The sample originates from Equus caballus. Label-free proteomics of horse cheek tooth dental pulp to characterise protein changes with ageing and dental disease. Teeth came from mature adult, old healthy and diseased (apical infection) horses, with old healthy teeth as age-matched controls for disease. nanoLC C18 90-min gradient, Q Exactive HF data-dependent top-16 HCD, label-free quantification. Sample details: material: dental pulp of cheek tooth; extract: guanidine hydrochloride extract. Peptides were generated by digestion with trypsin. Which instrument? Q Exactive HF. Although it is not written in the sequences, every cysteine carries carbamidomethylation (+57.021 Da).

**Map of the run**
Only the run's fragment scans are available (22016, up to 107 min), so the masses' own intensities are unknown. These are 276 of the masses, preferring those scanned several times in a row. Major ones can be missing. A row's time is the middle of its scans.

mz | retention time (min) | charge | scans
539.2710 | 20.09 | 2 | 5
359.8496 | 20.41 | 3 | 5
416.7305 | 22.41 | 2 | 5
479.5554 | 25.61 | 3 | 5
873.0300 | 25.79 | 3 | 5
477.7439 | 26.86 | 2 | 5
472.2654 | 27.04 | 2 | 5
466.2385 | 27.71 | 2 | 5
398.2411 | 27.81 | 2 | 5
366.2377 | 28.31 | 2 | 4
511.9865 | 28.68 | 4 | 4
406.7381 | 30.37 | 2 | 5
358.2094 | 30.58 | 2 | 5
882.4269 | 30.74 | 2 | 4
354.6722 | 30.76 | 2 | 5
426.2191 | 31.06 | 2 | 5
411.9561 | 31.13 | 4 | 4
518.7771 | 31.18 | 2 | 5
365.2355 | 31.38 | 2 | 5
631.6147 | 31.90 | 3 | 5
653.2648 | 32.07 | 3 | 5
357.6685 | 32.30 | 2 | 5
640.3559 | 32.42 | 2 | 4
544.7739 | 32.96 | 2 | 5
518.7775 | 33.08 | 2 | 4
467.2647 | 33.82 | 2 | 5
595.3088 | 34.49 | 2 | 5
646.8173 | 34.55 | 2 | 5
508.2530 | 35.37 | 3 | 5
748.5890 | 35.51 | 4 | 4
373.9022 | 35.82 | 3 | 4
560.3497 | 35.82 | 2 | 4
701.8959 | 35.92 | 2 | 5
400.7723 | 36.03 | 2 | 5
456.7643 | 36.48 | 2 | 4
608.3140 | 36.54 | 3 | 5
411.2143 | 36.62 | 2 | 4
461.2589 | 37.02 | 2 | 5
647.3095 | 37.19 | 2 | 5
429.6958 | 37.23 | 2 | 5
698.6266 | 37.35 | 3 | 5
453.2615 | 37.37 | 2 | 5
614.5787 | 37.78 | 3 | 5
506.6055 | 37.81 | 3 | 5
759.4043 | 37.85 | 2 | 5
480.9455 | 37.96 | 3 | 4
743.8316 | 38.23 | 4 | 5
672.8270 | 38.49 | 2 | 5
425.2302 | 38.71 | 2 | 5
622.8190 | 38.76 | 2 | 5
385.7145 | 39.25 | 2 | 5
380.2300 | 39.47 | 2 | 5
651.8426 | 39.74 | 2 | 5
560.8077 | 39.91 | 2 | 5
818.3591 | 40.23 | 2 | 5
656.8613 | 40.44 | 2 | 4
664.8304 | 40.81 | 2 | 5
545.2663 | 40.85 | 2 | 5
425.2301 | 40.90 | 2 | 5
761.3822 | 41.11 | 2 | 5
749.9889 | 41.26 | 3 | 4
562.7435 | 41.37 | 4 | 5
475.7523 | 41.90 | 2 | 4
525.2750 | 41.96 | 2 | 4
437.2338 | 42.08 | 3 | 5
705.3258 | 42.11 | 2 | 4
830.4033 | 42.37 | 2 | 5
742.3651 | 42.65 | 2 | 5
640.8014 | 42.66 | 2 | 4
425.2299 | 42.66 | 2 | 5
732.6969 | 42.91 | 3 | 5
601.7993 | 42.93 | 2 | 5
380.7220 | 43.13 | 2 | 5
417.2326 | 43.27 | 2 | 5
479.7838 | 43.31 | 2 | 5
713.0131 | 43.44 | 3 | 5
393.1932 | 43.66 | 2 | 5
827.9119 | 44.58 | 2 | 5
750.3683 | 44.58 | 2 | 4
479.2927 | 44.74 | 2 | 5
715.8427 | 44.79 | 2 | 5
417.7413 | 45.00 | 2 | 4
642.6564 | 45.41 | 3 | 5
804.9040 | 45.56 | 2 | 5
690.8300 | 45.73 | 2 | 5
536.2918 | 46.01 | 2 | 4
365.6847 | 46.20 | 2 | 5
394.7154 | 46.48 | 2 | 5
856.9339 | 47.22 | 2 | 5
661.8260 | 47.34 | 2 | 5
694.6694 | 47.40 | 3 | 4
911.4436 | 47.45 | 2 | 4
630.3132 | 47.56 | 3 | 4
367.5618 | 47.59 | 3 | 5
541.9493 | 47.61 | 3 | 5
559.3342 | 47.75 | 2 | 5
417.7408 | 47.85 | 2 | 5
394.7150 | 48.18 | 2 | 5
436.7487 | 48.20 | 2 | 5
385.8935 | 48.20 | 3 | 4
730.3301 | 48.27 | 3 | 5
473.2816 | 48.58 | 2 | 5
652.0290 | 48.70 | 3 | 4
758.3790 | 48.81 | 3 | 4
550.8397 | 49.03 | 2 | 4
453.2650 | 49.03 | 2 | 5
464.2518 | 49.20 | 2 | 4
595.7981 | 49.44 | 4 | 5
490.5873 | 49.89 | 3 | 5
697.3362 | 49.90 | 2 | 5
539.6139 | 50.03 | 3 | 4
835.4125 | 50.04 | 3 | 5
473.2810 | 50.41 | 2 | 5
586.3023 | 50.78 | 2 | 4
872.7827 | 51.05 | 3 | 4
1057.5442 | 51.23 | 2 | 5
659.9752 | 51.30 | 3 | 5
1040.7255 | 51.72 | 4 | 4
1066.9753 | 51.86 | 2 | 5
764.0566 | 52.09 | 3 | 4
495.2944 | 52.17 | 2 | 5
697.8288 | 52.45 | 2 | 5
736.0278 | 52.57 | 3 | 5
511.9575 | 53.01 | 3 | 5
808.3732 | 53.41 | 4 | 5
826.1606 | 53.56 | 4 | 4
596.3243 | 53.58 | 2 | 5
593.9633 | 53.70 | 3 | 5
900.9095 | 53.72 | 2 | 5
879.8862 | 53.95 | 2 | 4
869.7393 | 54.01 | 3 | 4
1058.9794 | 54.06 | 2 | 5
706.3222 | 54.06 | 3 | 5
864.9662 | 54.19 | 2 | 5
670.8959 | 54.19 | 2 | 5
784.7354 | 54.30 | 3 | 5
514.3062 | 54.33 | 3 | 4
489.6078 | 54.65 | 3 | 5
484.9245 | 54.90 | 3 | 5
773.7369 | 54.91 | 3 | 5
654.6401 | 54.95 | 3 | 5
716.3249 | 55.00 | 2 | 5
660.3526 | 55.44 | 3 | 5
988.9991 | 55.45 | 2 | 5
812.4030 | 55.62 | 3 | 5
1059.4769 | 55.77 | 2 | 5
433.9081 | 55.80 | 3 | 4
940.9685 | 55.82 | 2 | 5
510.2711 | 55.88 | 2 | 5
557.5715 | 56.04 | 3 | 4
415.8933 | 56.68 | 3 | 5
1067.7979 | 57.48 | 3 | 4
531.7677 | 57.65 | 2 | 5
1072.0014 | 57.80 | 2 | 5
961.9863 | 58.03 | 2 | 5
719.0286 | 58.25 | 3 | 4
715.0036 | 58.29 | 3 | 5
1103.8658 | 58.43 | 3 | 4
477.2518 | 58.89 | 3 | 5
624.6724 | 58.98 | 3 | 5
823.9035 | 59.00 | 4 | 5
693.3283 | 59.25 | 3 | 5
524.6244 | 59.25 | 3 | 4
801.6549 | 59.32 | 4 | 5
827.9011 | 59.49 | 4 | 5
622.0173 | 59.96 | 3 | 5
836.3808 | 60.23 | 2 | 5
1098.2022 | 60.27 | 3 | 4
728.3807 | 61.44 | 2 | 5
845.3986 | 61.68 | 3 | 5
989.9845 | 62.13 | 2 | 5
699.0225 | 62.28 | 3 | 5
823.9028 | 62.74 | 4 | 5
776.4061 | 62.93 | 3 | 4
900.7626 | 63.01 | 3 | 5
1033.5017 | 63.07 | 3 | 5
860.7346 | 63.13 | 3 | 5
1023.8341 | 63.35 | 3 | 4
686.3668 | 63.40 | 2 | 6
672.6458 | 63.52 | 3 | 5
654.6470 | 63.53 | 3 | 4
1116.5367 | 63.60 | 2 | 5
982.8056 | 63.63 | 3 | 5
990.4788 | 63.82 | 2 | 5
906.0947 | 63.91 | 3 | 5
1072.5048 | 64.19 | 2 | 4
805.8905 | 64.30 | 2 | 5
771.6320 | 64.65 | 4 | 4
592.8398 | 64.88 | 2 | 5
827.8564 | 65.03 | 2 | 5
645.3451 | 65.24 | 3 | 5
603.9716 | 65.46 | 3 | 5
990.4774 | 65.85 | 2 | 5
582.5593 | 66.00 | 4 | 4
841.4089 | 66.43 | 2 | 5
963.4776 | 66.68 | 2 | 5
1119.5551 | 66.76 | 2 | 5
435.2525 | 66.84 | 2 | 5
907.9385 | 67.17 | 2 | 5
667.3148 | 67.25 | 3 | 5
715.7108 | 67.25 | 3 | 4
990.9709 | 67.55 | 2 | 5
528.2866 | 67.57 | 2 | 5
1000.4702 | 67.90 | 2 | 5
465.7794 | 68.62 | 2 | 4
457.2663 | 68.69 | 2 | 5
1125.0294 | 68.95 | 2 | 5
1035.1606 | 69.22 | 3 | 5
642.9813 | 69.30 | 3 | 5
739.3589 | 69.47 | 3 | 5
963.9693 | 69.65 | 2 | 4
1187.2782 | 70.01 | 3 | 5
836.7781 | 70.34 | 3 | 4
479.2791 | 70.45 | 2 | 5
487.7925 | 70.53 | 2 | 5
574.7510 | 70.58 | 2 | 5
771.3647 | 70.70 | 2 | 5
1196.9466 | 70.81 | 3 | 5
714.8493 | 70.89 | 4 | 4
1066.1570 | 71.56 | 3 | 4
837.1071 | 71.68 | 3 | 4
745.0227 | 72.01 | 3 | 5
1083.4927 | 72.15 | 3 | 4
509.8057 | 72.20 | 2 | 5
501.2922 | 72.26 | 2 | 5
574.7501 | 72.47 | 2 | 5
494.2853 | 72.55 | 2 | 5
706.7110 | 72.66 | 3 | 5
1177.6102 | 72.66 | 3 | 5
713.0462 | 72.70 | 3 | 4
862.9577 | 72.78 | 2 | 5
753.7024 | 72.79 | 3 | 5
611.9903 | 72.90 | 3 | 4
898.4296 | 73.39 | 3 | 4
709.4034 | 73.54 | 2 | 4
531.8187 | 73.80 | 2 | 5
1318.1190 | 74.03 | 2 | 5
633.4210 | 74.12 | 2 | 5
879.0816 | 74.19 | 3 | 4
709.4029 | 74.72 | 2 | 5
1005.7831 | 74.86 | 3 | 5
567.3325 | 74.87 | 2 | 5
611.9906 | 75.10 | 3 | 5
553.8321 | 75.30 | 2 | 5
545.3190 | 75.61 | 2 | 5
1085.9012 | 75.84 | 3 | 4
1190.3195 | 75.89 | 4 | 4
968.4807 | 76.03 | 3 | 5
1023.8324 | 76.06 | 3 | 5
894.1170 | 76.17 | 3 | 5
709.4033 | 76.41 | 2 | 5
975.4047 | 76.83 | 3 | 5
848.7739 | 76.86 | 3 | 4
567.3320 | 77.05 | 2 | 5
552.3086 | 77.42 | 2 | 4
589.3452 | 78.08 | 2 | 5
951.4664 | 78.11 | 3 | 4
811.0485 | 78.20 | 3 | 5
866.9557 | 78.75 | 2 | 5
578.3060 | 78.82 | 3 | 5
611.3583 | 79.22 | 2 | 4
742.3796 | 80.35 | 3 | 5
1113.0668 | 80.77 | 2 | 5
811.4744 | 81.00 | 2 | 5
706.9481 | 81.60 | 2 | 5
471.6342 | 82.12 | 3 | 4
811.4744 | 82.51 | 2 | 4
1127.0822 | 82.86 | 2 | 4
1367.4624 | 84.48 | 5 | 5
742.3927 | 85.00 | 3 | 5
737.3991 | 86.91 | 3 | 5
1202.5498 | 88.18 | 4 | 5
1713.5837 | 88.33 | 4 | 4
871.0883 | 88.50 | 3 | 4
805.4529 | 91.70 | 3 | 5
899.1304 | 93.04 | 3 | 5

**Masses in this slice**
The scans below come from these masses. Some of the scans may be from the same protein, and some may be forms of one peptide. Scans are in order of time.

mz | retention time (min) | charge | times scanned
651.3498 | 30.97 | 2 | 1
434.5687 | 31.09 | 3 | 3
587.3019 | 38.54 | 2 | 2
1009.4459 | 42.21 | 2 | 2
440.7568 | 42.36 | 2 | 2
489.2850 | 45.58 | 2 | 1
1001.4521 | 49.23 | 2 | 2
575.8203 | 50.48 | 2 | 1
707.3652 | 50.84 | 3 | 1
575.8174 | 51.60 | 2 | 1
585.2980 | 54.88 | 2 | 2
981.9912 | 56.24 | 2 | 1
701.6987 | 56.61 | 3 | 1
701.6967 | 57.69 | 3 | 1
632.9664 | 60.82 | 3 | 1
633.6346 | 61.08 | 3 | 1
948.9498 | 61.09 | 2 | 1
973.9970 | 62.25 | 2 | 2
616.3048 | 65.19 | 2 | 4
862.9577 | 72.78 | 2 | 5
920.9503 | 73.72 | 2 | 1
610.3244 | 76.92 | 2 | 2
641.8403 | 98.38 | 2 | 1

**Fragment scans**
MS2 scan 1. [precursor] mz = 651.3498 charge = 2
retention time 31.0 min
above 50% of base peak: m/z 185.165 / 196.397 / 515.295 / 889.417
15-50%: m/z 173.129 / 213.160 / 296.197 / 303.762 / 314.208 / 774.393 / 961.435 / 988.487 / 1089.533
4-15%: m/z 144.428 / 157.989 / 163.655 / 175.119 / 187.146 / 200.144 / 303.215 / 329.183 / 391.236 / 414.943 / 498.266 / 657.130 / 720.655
Interpretation: VLTVDCVPDRK (99%)
Source protein: Uncharacterized protein (LOC100064703, F6RP73)
Fragment annotation: 303.22 y2; 515.30 y4; 774.39 y6; 889.42 y7; 988.49 y8; 1089.53 y9; 213.16 b2; 314.21 b3; 498.27 y4-NH3; 296.20 b3-H2O; 185.17 a2

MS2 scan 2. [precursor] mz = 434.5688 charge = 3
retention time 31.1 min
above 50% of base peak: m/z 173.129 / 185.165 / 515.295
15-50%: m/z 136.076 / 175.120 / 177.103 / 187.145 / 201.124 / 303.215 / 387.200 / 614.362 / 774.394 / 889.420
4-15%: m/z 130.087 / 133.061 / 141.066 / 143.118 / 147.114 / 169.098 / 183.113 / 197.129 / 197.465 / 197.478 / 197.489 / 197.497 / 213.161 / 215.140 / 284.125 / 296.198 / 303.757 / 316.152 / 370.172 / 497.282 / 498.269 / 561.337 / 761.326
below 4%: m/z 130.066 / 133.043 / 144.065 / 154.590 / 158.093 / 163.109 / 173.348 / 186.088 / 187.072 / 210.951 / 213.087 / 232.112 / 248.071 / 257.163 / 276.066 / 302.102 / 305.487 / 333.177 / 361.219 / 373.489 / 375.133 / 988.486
Same neutral mass as scan 1, at another charge and at about the same time. The peaks in common include scan 1's b2, y2, y4, y6, y7 and y8.
Interpretation: VLTVDCVPDRK (99%)
Source protein: Uncharacterized protein (LOC100064703, F6RP73)
Fragment annotation: 147.11 y1; 303.22 y2; 515.30 y4; 614.36 y5; 774.39 y6; 889.42 y7; 988.49 y8; 213.16 b2; 130.09 y1-NH3; 497.28 y4-H2O; 498.27 y4-NH3; 296.20 b3-H2O; 185.17 a2; 173.13 int(TV-CO); 183.11 int(TV-H2O); 187.15 int(LT-CO); 197.13 int(VP); 201.12 int(TV); 213.09 int(PD); 215.14 int(LT); 248.07 int(DC-CO); 276.07 int(DC); 316.15 int(TVD); 375.13 int(VDC); 133.04 C(cam) immonium

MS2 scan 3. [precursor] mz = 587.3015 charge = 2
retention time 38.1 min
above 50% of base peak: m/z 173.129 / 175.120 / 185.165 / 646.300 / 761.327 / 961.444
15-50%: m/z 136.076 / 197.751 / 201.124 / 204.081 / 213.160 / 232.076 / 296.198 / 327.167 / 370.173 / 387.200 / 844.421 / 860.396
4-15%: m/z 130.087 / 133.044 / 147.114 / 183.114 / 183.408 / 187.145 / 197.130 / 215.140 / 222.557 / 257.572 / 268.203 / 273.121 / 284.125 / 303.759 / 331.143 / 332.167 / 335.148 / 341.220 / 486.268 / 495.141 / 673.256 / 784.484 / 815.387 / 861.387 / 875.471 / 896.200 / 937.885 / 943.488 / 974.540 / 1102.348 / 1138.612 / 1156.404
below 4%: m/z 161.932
Against scan 2, this peptide measures about 128.10 Da lighter. Shared peaks include scan 2's b2. Shifted by that mass: scan 2's y2 to 175.12 (y1 here), y4 to 387.20 (y3 here), y5 to 486.27 (y4 here), y6 to 646.30 (y5 here), y7 to 761.33 (y6 here).
Interpretation: VLTVDCVPDR (99%)
Source protein: Uncharacterized protein (LOC100064703, F6RP73)
Fragment annotation: 175.12 y1; 387.20 y3; 486.27 y4; 646.30 y5; 761.33 y6; 860.40 y7; 961.44 y8; 213.16 b2; 273.12 y2-NH3; 370.17 y3-NH3; 296.20 b3-H2O; 185.17 a2; 173.13 int(TV-CO); 183.11 int(TV-H2O); 187.15 int(LT-CO); 197.13 int(VP); 201.12 int(TV); 215.14 int(LT); 133.04 C(cam) immonium

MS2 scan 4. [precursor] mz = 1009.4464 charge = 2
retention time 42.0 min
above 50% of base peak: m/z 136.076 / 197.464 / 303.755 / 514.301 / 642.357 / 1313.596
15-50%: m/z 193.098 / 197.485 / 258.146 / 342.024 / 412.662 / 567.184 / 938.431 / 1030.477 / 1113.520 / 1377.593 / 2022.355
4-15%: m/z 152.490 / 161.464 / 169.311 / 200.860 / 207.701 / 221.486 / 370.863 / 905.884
Interpretation: YGYTGVAEM(ox)SEGDQPLER (60%) or none of these (40%)
Source protein: Matrix metalloproteinase-9 (MMP9, F7AGL5), if the peptide is right
Fragment annotation: 514.30 y4; 642.36 y5; 1030.48 y9; 1377.59 y12; 1113.52 y10-CH4SO; 1313.60 y12-CH4SO; 193.10 a2; 258.15 int(TGV); 136.08 Y immonium

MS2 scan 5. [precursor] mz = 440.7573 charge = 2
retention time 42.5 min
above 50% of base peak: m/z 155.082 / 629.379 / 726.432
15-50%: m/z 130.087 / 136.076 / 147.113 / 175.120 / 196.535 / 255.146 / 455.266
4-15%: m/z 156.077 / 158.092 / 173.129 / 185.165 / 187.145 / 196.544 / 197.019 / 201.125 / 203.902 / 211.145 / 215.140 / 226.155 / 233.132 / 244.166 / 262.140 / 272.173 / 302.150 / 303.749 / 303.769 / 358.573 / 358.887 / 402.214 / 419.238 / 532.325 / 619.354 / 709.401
Interpretation: GPPPLFPR (99%)
Source protein: Fetuin B (FETUB, F6RRV1)
Fragment annotation: 175.12 y1; 272.17 y2; 419.24 y3; 532.33 y4; 629.38 y5; 726.43 y6; 155.08 b2; 158.09 y1-NH3; 255.15 y2-NH3; 402.21 y3-NH3; 709.40 y6-NH3; 211.15 int(PL); 455.27 int(PPLF)

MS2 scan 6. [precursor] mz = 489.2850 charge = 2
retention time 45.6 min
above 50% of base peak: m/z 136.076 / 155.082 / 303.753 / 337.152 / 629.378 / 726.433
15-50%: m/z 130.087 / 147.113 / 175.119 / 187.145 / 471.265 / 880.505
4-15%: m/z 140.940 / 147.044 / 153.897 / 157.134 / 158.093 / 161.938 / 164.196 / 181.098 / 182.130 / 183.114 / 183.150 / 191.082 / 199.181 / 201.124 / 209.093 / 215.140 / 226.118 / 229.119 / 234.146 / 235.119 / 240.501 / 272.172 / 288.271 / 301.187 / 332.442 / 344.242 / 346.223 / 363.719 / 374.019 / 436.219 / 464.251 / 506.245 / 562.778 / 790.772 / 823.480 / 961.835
Against scan 5, this peptide measures about 97.06 Da heavier. The peaks in common include that scan's y1, y2, y5 and y6.
Interpretation: PGPPPLFPR (99%)
Source protein: Fetuin B (FETUB, F6RRV1)
Fragment annotation: 175.12 y1; 272.17 y2; 629.38 y5; 726.43 y6; 363.72 y6++; 823.48 y7; 880.51 y8; 155.08 b2; 158.09 y1-NH3

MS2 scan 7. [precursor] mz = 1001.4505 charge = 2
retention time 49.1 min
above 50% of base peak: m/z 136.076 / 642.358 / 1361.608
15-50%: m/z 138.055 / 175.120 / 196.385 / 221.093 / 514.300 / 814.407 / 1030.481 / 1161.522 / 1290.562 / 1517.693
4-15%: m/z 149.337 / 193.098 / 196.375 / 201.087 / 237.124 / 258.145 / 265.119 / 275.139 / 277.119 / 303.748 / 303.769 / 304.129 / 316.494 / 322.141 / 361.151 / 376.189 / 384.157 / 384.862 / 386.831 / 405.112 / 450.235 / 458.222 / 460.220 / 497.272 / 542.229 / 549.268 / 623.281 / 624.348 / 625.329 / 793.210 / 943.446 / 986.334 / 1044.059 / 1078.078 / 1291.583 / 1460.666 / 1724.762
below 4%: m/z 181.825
Interpretation: YGYTGVAEMSEGDQPLER (99%)
Source protein: Matrix metalloproteinase-9 (MMP9, F7AGL5)
Fragment annotation: 175.12 y1; 514.30 y4; 642.36 y5; 814.41 y7; 943.45 y8; 1030.48 y9; 1161.52 y10; 1290.56 y11; 1361.61 y12; 1460.67 y13; 1517.69 y14; 221.09 b2; 384.16 b3; 542.23 b5; 497.27 y4-NH3; 624.35 y5-H2O; 625.33 y5-NH3; 623.28 b6-H2O; 193.10 a2; 201.09 int(AE); 237.12 int(YT-CO); 258.15 int(TGV); 265.12 int(YT); 304.13 int(GYT-H2O); 322.14 int(GYT); 136.08 Y immonium

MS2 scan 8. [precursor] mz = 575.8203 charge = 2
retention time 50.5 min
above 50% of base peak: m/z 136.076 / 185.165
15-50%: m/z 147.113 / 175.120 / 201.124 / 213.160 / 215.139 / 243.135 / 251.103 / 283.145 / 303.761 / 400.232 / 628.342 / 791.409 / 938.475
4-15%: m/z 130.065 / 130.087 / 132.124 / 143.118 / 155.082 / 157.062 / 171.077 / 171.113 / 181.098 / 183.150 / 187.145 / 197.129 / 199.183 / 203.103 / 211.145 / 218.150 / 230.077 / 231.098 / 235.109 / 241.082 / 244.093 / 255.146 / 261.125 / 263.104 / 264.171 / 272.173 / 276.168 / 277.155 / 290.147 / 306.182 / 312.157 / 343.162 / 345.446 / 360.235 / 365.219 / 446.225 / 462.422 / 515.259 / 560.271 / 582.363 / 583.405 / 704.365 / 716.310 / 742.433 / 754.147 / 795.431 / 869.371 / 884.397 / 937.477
Interpretation: VIFYIN(deam)QPR (98%)
Source protein: Fetuin B (FETUB, F6RRV1)
Fragment annotation: 175.12 y1; 272.17 y2; 400.23 y3; 515.26 y4; 628.34 y5; 791.41 y6; 938.48 y7; 213.16 b2; 255.15 y2-NH3; 185.17 a2; 244.09 int(N(deam)Q); 277.16 int(YI); 136.08 Y immonium

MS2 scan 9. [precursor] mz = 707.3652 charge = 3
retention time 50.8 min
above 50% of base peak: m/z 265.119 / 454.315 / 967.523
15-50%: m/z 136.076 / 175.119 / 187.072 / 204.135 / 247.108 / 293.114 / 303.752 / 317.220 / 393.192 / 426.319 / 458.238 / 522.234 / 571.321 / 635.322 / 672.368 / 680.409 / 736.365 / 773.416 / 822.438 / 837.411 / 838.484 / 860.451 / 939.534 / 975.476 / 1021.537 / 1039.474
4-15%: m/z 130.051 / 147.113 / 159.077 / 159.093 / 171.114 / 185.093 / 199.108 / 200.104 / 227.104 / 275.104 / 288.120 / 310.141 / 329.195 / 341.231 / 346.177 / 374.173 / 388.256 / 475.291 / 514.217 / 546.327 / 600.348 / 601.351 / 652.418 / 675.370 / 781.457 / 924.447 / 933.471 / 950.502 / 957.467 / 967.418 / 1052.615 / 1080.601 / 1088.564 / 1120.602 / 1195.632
Interpretation: RLALPETGELDSTTLEAM(ox)R as its M+1 isotope (99%)
Source protein: Matrix metalloproteinase-9 (MMP9, F7AGL5)
Fragment annotation: 175.12 y1; 393.19 y3; 522.23 y4; 635.32 y5; 736.37 y6; 837.41 y7; 924.45 y8; 1039.47 y9; 341.23 b3; 454.32 b4; 680.41 b6; 781.46 b7; 838.48 b8; 967.52 b9; 1080.60 b10; 1195.63 b11; 329.20 y3-CH4SO; 458.24 y4-CH4SO; 571.32 y5-CH4SO; 672.37 y6-CH4SO; 773.42 y7-CH4SO; 860.45 y8-CH4SO; 975.48 y9-CH4SO; 1088.56 y10-CH4SO; 950.50 b9-NH3; 426.32 a4; 652.42 a6; 939.53 a9; 1052.62 a10; 288.12 int(ETG); 514.22 int(PETGE)

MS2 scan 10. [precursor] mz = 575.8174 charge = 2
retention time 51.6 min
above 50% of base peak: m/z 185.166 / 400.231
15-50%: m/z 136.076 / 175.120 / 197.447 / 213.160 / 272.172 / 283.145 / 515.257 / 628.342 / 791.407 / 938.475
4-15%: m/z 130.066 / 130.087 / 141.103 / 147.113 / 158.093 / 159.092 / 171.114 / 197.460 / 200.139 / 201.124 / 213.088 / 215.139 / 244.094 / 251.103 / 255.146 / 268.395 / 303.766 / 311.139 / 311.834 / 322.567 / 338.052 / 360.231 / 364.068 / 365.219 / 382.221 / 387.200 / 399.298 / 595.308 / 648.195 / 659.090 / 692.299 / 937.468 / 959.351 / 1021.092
The same precursor as scan 8. Recurring here: scan 8's b2, y1, y2, y3, y4, y5, y6 and y7.
Interpretation: VIFYIN(deam)QPR (98%)
Source protein: Fetuin B (FETUB, F6RRV1)
Fragment annotation: 175.12 y1; 272.17 y2; 400.23 y3; 515.26 y4; 628.34 y5; 791.41 y6; 938.48 y7; 213.16 b2; 360.23 b3; 158.09 y1-NH3; 255.15 y2-NH3; 382.22 y3-H2O; 185.17 a2; 244.09 int(N(deam)Q); 283.15 int(FY-CO); 311.14 int(FY); 136.08 Y immonium

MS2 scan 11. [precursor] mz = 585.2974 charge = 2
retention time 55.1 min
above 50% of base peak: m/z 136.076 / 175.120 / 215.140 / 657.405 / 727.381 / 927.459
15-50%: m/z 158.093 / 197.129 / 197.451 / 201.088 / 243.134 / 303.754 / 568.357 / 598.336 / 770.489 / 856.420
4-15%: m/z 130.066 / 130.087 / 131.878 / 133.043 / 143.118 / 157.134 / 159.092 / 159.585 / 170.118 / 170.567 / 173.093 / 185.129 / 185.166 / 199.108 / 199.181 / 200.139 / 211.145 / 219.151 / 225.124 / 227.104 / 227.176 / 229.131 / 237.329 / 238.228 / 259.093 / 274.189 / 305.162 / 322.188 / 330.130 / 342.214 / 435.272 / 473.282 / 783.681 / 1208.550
Interpretation: ELAEEYLFR (99%)
Source protein: Matrix metalloproteinase-9 (MMP9, F7AGL5)
Fragment annotation: 175.12 y1; 322.19 y2; 435.27 y3; 598.34 y4; 727.38 y5; 856.42 y6; 927.46 y7; 243.13 b2; 158.09 y1-NH3; 305.16 y2-NH3; 225.12 b2-H2O; 215.14 a2; 157.13 int(LA-CO); 173.09 int(AE-CO); 185.13 int(LA); 201.09 int(AE); 259.09 int(EE); 330.13 int(AEE); 136.08 Y immonium

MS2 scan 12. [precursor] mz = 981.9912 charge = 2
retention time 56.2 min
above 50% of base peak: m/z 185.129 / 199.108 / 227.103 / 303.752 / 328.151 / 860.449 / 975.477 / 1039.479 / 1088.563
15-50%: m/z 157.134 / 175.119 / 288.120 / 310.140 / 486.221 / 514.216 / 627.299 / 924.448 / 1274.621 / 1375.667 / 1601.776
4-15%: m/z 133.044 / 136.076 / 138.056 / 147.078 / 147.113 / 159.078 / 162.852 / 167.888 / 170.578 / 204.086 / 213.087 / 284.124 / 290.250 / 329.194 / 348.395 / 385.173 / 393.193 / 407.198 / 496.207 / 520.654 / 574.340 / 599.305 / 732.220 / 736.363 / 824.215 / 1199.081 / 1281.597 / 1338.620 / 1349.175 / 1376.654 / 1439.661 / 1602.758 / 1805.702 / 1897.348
Interpretation: LALPETGELDSTTLEAM(ox)R (99%)
Source protein: Matrix metalloproteinase-9 (MMP9, F7AGL5)
Fragment annotation: 175.12 y1; 393.19 y3; 736.36 y6; 924.45 y8; 1039.48 y9; 1281.60 y11; 1338.62 y12; 1439.66 y13; 185.13 b2; 329.19 y3-CH4SO; 860.45 y8-CH4SO; 975.48 y9-CH4SO; 1088.56 y10-CH4SO; 1274.62 y12-CH4SO; 1375.67 y13-CH4SO; 1601.78 y15-CH4SO; 157.13 a2

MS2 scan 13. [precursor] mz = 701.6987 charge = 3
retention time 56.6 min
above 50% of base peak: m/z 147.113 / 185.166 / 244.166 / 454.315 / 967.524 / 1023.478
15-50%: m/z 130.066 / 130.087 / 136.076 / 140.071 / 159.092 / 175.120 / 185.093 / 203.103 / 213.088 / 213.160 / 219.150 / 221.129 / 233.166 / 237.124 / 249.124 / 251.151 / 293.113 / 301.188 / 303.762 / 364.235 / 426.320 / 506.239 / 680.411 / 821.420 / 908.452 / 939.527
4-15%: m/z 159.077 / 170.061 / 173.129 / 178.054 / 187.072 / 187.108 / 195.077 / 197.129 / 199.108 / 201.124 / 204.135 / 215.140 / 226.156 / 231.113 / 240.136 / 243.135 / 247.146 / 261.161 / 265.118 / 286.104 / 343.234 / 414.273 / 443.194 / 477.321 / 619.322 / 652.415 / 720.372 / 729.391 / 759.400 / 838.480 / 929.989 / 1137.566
Interpretation: RLALPETGELDSTTLEAMR (99%)
Source protein: Matrix metalloproteinase-9 (MMP9, F7AGL5)
Fragment annotation: 175.12 y1; 506.24 y4; 619.32 y5; 720.37 y6; 821.42 y7; 908.45 y8; 1023.48 y9; 454.32 b4; 680.41 b6; 838.48 b8; 967.52 b9; 219.15 b4-NH3++; 426.32 a4; 652.42 a6; 939.53 a9

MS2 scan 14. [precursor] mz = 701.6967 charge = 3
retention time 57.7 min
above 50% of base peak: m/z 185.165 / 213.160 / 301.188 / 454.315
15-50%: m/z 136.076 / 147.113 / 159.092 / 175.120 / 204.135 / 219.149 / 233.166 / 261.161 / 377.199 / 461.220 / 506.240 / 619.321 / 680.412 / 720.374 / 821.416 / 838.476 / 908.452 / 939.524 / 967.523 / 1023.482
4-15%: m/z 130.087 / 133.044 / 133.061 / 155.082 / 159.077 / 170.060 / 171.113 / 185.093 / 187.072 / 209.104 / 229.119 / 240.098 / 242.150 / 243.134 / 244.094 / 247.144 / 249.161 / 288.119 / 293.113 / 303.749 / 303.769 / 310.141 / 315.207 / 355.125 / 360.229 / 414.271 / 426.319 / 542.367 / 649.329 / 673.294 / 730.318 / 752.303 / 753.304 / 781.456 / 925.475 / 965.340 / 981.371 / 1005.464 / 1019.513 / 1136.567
Same precursor as scan 13. Recurring here: that scan's b9, y1, y4, y5, y6, y7, y8 and y9.
Interpretation: RLALPETGELDSTTLEAMR (99%)
Source protein: Matrix metalloproteinase-9 (MMP9, F7AGL5)
Fragment annotation: 175.12 y1; 377.20 y3; 506.24 y4; 619.32 y5; 720.37 y6; 821.42 y7; 908.45 y8; 1023.48 y9; 1136.57 y10; 454.32 b4; 680.41 b6; 781.46 b7; 838.48 b8; 967.52 b9; 1005.46 y9-H2O; 219.15 b4-NH3++; 426.32 a4; 939.52 a9; 288.12 int(ETG)

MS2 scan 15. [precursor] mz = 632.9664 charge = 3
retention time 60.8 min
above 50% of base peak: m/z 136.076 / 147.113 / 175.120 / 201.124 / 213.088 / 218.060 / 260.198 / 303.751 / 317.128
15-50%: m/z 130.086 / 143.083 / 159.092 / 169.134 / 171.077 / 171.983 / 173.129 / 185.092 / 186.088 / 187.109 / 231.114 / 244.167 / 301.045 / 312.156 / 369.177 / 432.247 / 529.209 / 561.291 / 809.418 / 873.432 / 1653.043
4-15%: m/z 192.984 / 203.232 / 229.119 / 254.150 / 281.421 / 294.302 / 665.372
Interpretation: CGVPDVGQFQTFEGDLK (99%)
Source protein: Matrix metalloproteinase-9 (MMP9, F7AGL5)
Fragment annotation: 147.11 y1; 260.20 y2; 432.25 y4; 561.29 y5; 218.06 b2; 317.13 b3; 529.21 b5; 130.09 y1-NH3; 254.15 int(GVP); 312.16 int(VPD); 369.18 int(GVPD)

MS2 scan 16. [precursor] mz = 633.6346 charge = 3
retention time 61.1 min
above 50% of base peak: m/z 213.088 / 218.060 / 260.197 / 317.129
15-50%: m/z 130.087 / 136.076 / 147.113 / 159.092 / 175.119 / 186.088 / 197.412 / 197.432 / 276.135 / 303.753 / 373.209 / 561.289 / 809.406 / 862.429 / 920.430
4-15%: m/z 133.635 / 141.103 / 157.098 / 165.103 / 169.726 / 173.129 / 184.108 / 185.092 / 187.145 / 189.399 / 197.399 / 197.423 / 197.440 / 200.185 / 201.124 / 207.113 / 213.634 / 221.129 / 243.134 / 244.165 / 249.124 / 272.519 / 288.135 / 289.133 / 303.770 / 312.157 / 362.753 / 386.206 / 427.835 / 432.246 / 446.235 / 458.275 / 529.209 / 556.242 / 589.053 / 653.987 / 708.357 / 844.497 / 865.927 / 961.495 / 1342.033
Interpretation: CGVPDVGQFQTFEGDLK as its M+2 isotope (98%)
Source protein: Matrix metalloproteinase-9 (MMP9, F7AGL5)
Fragment annotation: 147.11 y1; 260.20 y2; 432.25 y4; 561.29 y5; 708.36 y6; 809.41 y7; 218.06 b2; 317.13 b3; 529.21 b5; 130.09 y1-NH3; 920.43 y8-NH3; 289.13 a3; 312.16 int(VPD)

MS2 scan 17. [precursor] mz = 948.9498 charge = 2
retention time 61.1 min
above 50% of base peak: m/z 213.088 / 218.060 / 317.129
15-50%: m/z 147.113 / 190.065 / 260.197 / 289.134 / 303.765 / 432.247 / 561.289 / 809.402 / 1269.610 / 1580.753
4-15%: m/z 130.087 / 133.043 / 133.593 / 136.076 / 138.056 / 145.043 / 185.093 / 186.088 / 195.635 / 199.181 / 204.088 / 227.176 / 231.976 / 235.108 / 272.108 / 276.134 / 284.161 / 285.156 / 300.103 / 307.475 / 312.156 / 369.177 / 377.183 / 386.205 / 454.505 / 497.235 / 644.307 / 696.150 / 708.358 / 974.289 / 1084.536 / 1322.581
The same neutral mass as scan 15, in a different charge state and at about the same time. Recurring here: that scan's b2, b3, y1, y2, y4 and y5.
Interpretation: CGVPDVGQFQTFEGDLK (99%)
Source protein: Matrix metalloproteinase-9 (MMP9, F7AGL5)
Fragment annotation: 147.11 y1; 260.20 y2; 432.25 y4; 561.29 y5; 708.36 y6; 809.40 y7; 1084.54 y9; 1269.61 y11; 1580.75 y14; 218.06 b2; 317.13 b3; 130.09 y1-NH3; 133.04 a1; 190.07 a2; 289.13 a3; 185.09 int(PD-CO); 186.09 int(GQ); 213.09 int(PD); 276.13 int(QF); 285.16 int(VGQ); 312.16 int(VPD); 369.18 int(GVPD); 377.18 int(FQT); 497.24 int(PDVGQ); 644.31 int(PDVGQF)

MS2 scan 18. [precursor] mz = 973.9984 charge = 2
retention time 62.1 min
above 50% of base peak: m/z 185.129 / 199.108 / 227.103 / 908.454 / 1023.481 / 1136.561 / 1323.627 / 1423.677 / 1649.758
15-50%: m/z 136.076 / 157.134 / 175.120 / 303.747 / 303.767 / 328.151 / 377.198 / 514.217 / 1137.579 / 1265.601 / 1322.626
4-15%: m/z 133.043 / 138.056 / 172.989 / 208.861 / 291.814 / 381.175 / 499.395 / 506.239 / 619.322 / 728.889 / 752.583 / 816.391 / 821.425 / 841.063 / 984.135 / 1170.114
Compared with scan 12, this peptide measures about 15.99 Da lighter. Shared peaks include that scan's b2 and y1. Moved by the same mass: that scan's y3 to 377.20, y8 to 908.45, y9 to 1023.48, y11 to 1265.60, y12 to 1322.63.
Interpretation: LALPETGELDSTTLEAMR (99%)
Source protein: Matrix metalloproteinase-9 (MMP9, F7AGL5)
Fragment annotation: 175.12 y1; 377.20 y3; 506.24 y4; 619.32 y5; 821.43 y7; 908.45 y8; 1023.48 y9; 1136.56 y10; 1265.60 y11; 1322.63 y12; 1423.68 y13; 1649.76 y15; 185.13 b2; 816.39 y15-H2O++; 157.13 a2; 199.11 int(PE-CO); 227.10 int(PE); 328.15 int(PET); 514.22 int(PETGE); 1323.63 y12 isotope

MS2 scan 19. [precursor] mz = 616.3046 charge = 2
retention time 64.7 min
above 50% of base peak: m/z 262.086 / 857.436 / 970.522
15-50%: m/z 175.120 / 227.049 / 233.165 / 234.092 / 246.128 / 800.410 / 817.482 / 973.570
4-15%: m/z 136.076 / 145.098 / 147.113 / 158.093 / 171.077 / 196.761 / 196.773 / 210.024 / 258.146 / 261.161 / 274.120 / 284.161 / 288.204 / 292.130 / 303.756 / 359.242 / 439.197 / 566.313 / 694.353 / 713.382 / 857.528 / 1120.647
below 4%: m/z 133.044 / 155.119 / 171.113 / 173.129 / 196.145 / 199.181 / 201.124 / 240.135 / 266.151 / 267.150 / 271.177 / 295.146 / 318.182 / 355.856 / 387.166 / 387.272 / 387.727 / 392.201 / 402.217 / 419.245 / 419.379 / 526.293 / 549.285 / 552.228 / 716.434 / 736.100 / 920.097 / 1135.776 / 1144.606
Interpretation: TCIGSFFMLR (99%)
Source protein: Uncharacterized protein (LOC100064703, F6RP73)
Fragment annotation: 175.12 y1; 288.20 y2; 419.25 y3; 566.31 y4; 713.38 y5; 800.41 y6; 857.44 y7; 970.52 y8; 262.09 b2; 158.09 y1-NH3; 271.18 y2-NH3; 402.22 y3-NH3; 549.29 y4-NH3; 392.20 y6-NH3++; 234.09 a2; 171.11 int(IG); 240.14 int(IGS-H2O); 258.15 int(IGS); 267.15 int(FF-CO); 274.12 int(GSF-H2O); 292.13 int(GSF); 295.15 int(FF); 439.20 int(GSFF); 133.04 C(cam) immonium

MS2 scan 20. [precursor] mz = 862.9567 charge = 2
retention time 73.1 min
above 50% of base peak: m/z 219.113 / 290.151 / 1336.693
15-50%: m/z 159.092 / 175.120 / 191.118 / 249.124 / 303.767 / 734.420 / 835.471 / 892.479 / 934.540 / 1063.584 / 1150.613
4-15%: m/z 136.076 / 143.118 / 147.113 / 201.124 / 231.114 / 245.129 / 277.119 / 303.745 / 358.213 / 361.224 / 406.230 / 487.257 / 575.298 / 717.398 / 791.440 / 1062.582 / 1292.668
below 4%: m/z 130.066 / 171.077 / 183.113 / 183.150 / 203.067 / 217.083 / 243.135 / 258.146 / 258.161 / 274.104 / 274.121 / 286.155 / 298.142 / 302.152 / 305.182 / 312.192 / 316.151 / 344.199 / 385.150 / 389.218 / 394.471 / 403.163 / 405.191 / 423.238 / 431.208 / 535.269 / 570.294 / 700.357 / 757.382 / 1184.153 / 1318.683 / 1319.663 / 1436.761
Interpretation: AFAVWSEVTPLTFTR (99%)
Source protein: Matrix metalloproteinase-9 (MMP9, F7AGL5)
Fragment annotation: 175.12 y1; 423.24 y3; 734.42 y6; 835.47 y7; 934.54 y8; 1063.58 y9; 1150.61 y10; 1336.69 y11; 219.11 b2; 290.15 b3; 389.22 b4; 575.30 b5; 717.40 y6-NH3; 1318.68 y11-H2O; 1319.66 y11-NH3; 191.12 a2; 361.22 a4; 183.11 int(VT-H2O); 201.12 int(VT); 217.08 int(SE); 231.11 int(TF-H2O); 249.12 int(TF); 258.16 int(VW-CO); 274.12 int(WS); 286.16 int(VW); 298.14 int(SEV-H2O); 312.19 int(TPL); 316.15 int(SEV); 385.15 int(WSE-H2O); 403.16 int(WSE); 159.09 W immonium

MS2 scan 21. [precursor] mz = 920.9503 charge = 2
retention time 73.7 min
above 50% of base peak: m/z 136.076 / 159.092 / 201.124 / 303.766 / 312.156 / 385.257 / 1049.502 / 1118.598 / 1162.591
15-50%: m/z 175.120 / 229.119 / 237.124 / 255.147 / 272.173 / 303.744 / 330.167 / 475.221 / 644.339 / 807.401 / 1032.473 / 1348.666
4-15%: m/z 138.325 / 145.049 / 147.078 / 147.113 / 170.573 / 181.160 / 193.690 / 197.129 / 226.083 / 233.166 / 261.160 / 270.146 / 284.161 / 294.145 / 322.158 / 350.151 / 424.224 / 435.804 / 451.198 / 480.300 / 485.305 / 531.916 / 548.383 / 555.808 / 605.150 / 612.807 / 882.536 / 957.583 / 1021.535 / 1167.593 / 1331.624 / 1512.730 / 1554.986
Interpretation: DITYWIQNYSGDLPR (99%)
Source protein: Matrix metalloproteinase-9 (MMP9, F7AGL5)
Fragment annotation: 175.12 y1; 272.17 y2; 385.26 y3; 644.34 y6; 807.40 y7; 1049.50 y9; 1162.59 y10; 1348.67 y11; 229.12 b2; 330.17 b3; 255.15 y2-NH3; 1032.47 y9-NH3; 312.16 b3-H2O; 475.22 b4-H2O; 201.12 a2; 322.16 int(YW-CO); 350.15 int(YW); 451.20 int(TYW); 136.08 Y immonium; 159.09 W immonium

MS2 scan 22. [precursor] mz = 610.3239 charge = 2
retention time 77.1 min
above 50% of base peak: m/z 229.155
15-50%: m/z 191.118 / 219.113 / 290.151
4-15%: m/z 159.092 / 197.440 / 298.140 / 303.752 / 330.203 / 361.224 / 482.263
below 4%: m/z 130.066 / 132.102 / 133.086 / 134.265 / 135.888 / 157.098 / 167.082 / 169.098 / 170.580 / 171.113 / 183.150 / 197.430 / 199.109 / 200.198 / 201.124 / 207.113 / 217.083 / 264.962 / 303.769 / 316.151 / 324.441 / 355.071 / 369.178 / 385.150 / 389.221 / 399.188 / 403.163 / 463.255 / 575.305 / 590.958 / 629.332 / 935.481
Relative to scan 20, the neutral mass is about 505.27 Da lighter. Shared peaks include scan 20's b2, b3, b4 and b5. Shifted by that mass: that scan's y6 to 229.16 (y2 here), y7 to 330.20 (y3 here).
Interpretation: AFAVWSEVTPL (99%)
Source protein: Matrix metalloproteinase-9 (MMP9, F7AGL5)
Fragment annotation: 132.10 y1; 229.16 y2; 330.20 y3; 219.11 b2; 290.15 b3; 389.22 b4; 575.31 b5; 191.12 a2; 361.22 a4; 171.11 int(AV); 199.11 int(TP); 201.12 int(VT); 217.08 int(SE); 298.14 int(SEV-H2O); 316.15 int(SEV); 385.15 int(WSE-H2O); 403.16 int(WSE); 159.09 W immonium

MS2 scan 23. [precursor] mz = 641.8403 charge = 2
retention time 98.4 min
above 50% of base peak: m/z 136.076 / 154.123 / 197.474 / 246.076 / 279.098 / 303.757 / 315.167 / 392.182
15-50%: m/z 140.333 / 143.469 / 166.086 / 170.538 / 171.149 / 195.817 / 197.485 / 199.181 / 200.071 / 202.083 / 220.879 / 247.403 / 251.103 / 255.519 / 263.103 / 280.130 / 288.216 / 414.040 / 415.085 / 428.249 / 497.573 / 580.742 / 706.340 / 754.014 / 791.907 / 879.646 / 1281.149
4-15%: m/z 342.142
Interpretation: YDIISNILANF (99%)
Source protein: Uncharacterized protein (LOC100064703, F6RP73)
Fragment annotation: 166.09 y1; 280.13 y2; 279.10 b2; 392.18 b3; 706.34 b6; 263.10 y2-NH3; 251.10 a2; 315.17 int(ISN); 428.25 int(IISN); 136.08 Y immonium

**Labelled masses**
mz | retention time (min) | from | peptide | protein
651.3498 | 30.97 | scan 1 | VLTVDCVPDRK | Uncharacterized protein (F6RP73)
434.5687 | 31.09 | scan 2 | VLTVDCVPDRK | Uncharacterized protein (F6RP73)
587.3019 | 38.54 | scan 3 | VLTVDCVPDR | Uncharacterized protein (F6RP73)
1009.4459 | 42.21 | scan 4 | YGYTGVAEM(ox)SEGDQPLER (uncertain) | MMP9, if the peptide is right
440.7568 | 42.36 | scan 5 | GPPPLFPR | FETUB
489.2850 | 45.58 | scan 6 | PGPPPLFPR | FETUB
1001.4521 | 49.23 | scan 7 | YGYTGVAEMSEGDQPLER | MMP9
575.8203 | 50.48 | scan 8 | VIFYIN(deam)QPR | FETUB
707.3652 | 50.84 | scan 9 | RLALPETGELDSTTLEAM(ox)R as its M+1 isotope | MMP9
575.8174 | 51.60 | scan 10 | VIFYIN(deam)QPR | FETUB
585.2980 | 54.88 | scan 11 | ELAEEYLFR | MMP9
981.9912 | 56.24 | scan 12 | LALPETGELDSTTLEAM(ox)R | MMP9
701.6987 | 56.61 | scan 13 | RLALPETGELDSTTLEAMR | MMP9
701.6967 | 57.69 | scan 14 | RLALPETGELDSTTLEAMR | MMP9
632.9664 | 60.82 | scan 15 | CGVPDVGQFQTFEGDLK | MMP9
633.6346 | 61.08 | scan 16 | CGVPDVGQFQTFEGDLK as its M+2 isotope | MMP9
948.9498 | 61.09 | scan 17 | CGVPDVGQFQTFEGDLK | MMP9
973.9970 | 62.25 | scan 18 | LALPETGELDSTTLEAMR | MMP9
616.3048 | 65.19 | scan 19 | TCIGSFFMLR | Uncharacterized protein (F6RP73)
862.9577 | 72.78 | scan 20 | AFAVWSEVTPLTFTR | MMP9
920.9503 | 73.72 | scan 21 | DITYWIQNYSGDLPR | MMP9
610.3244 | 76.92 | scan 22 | AFAVWSEVTPL | MMP9
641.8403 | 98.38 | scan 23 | YDIISNILANF | Uncharacterized protein (F6RP73)

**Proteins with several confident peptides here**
- Scans 1, 2, 3, 19 and 23: 4 peptides of Uncharacterized protein (LOC100064703, F6RP73). These scans cover residues 97-106, 110-120 and 164-174 of its 174 residues.
- Scans 5, 6, 8 and 10: 3 peptides of Fetuin B (FETUB, F6RRV1). These scans cover residues 31-39 and 124-132 of its 371 residues.
- Scans 7, 9, 11, 12, 13, 14, 15, 16, 17, 18, 20, 21 and 22: 8 peptides of Matrix metalloproteinase-9 (MMP9, F7AGL5). These scans cover residues 43-69, 77-95, 99-115, 120-134 and 144-158 of its 714 residues. Scan 4 may belong here too.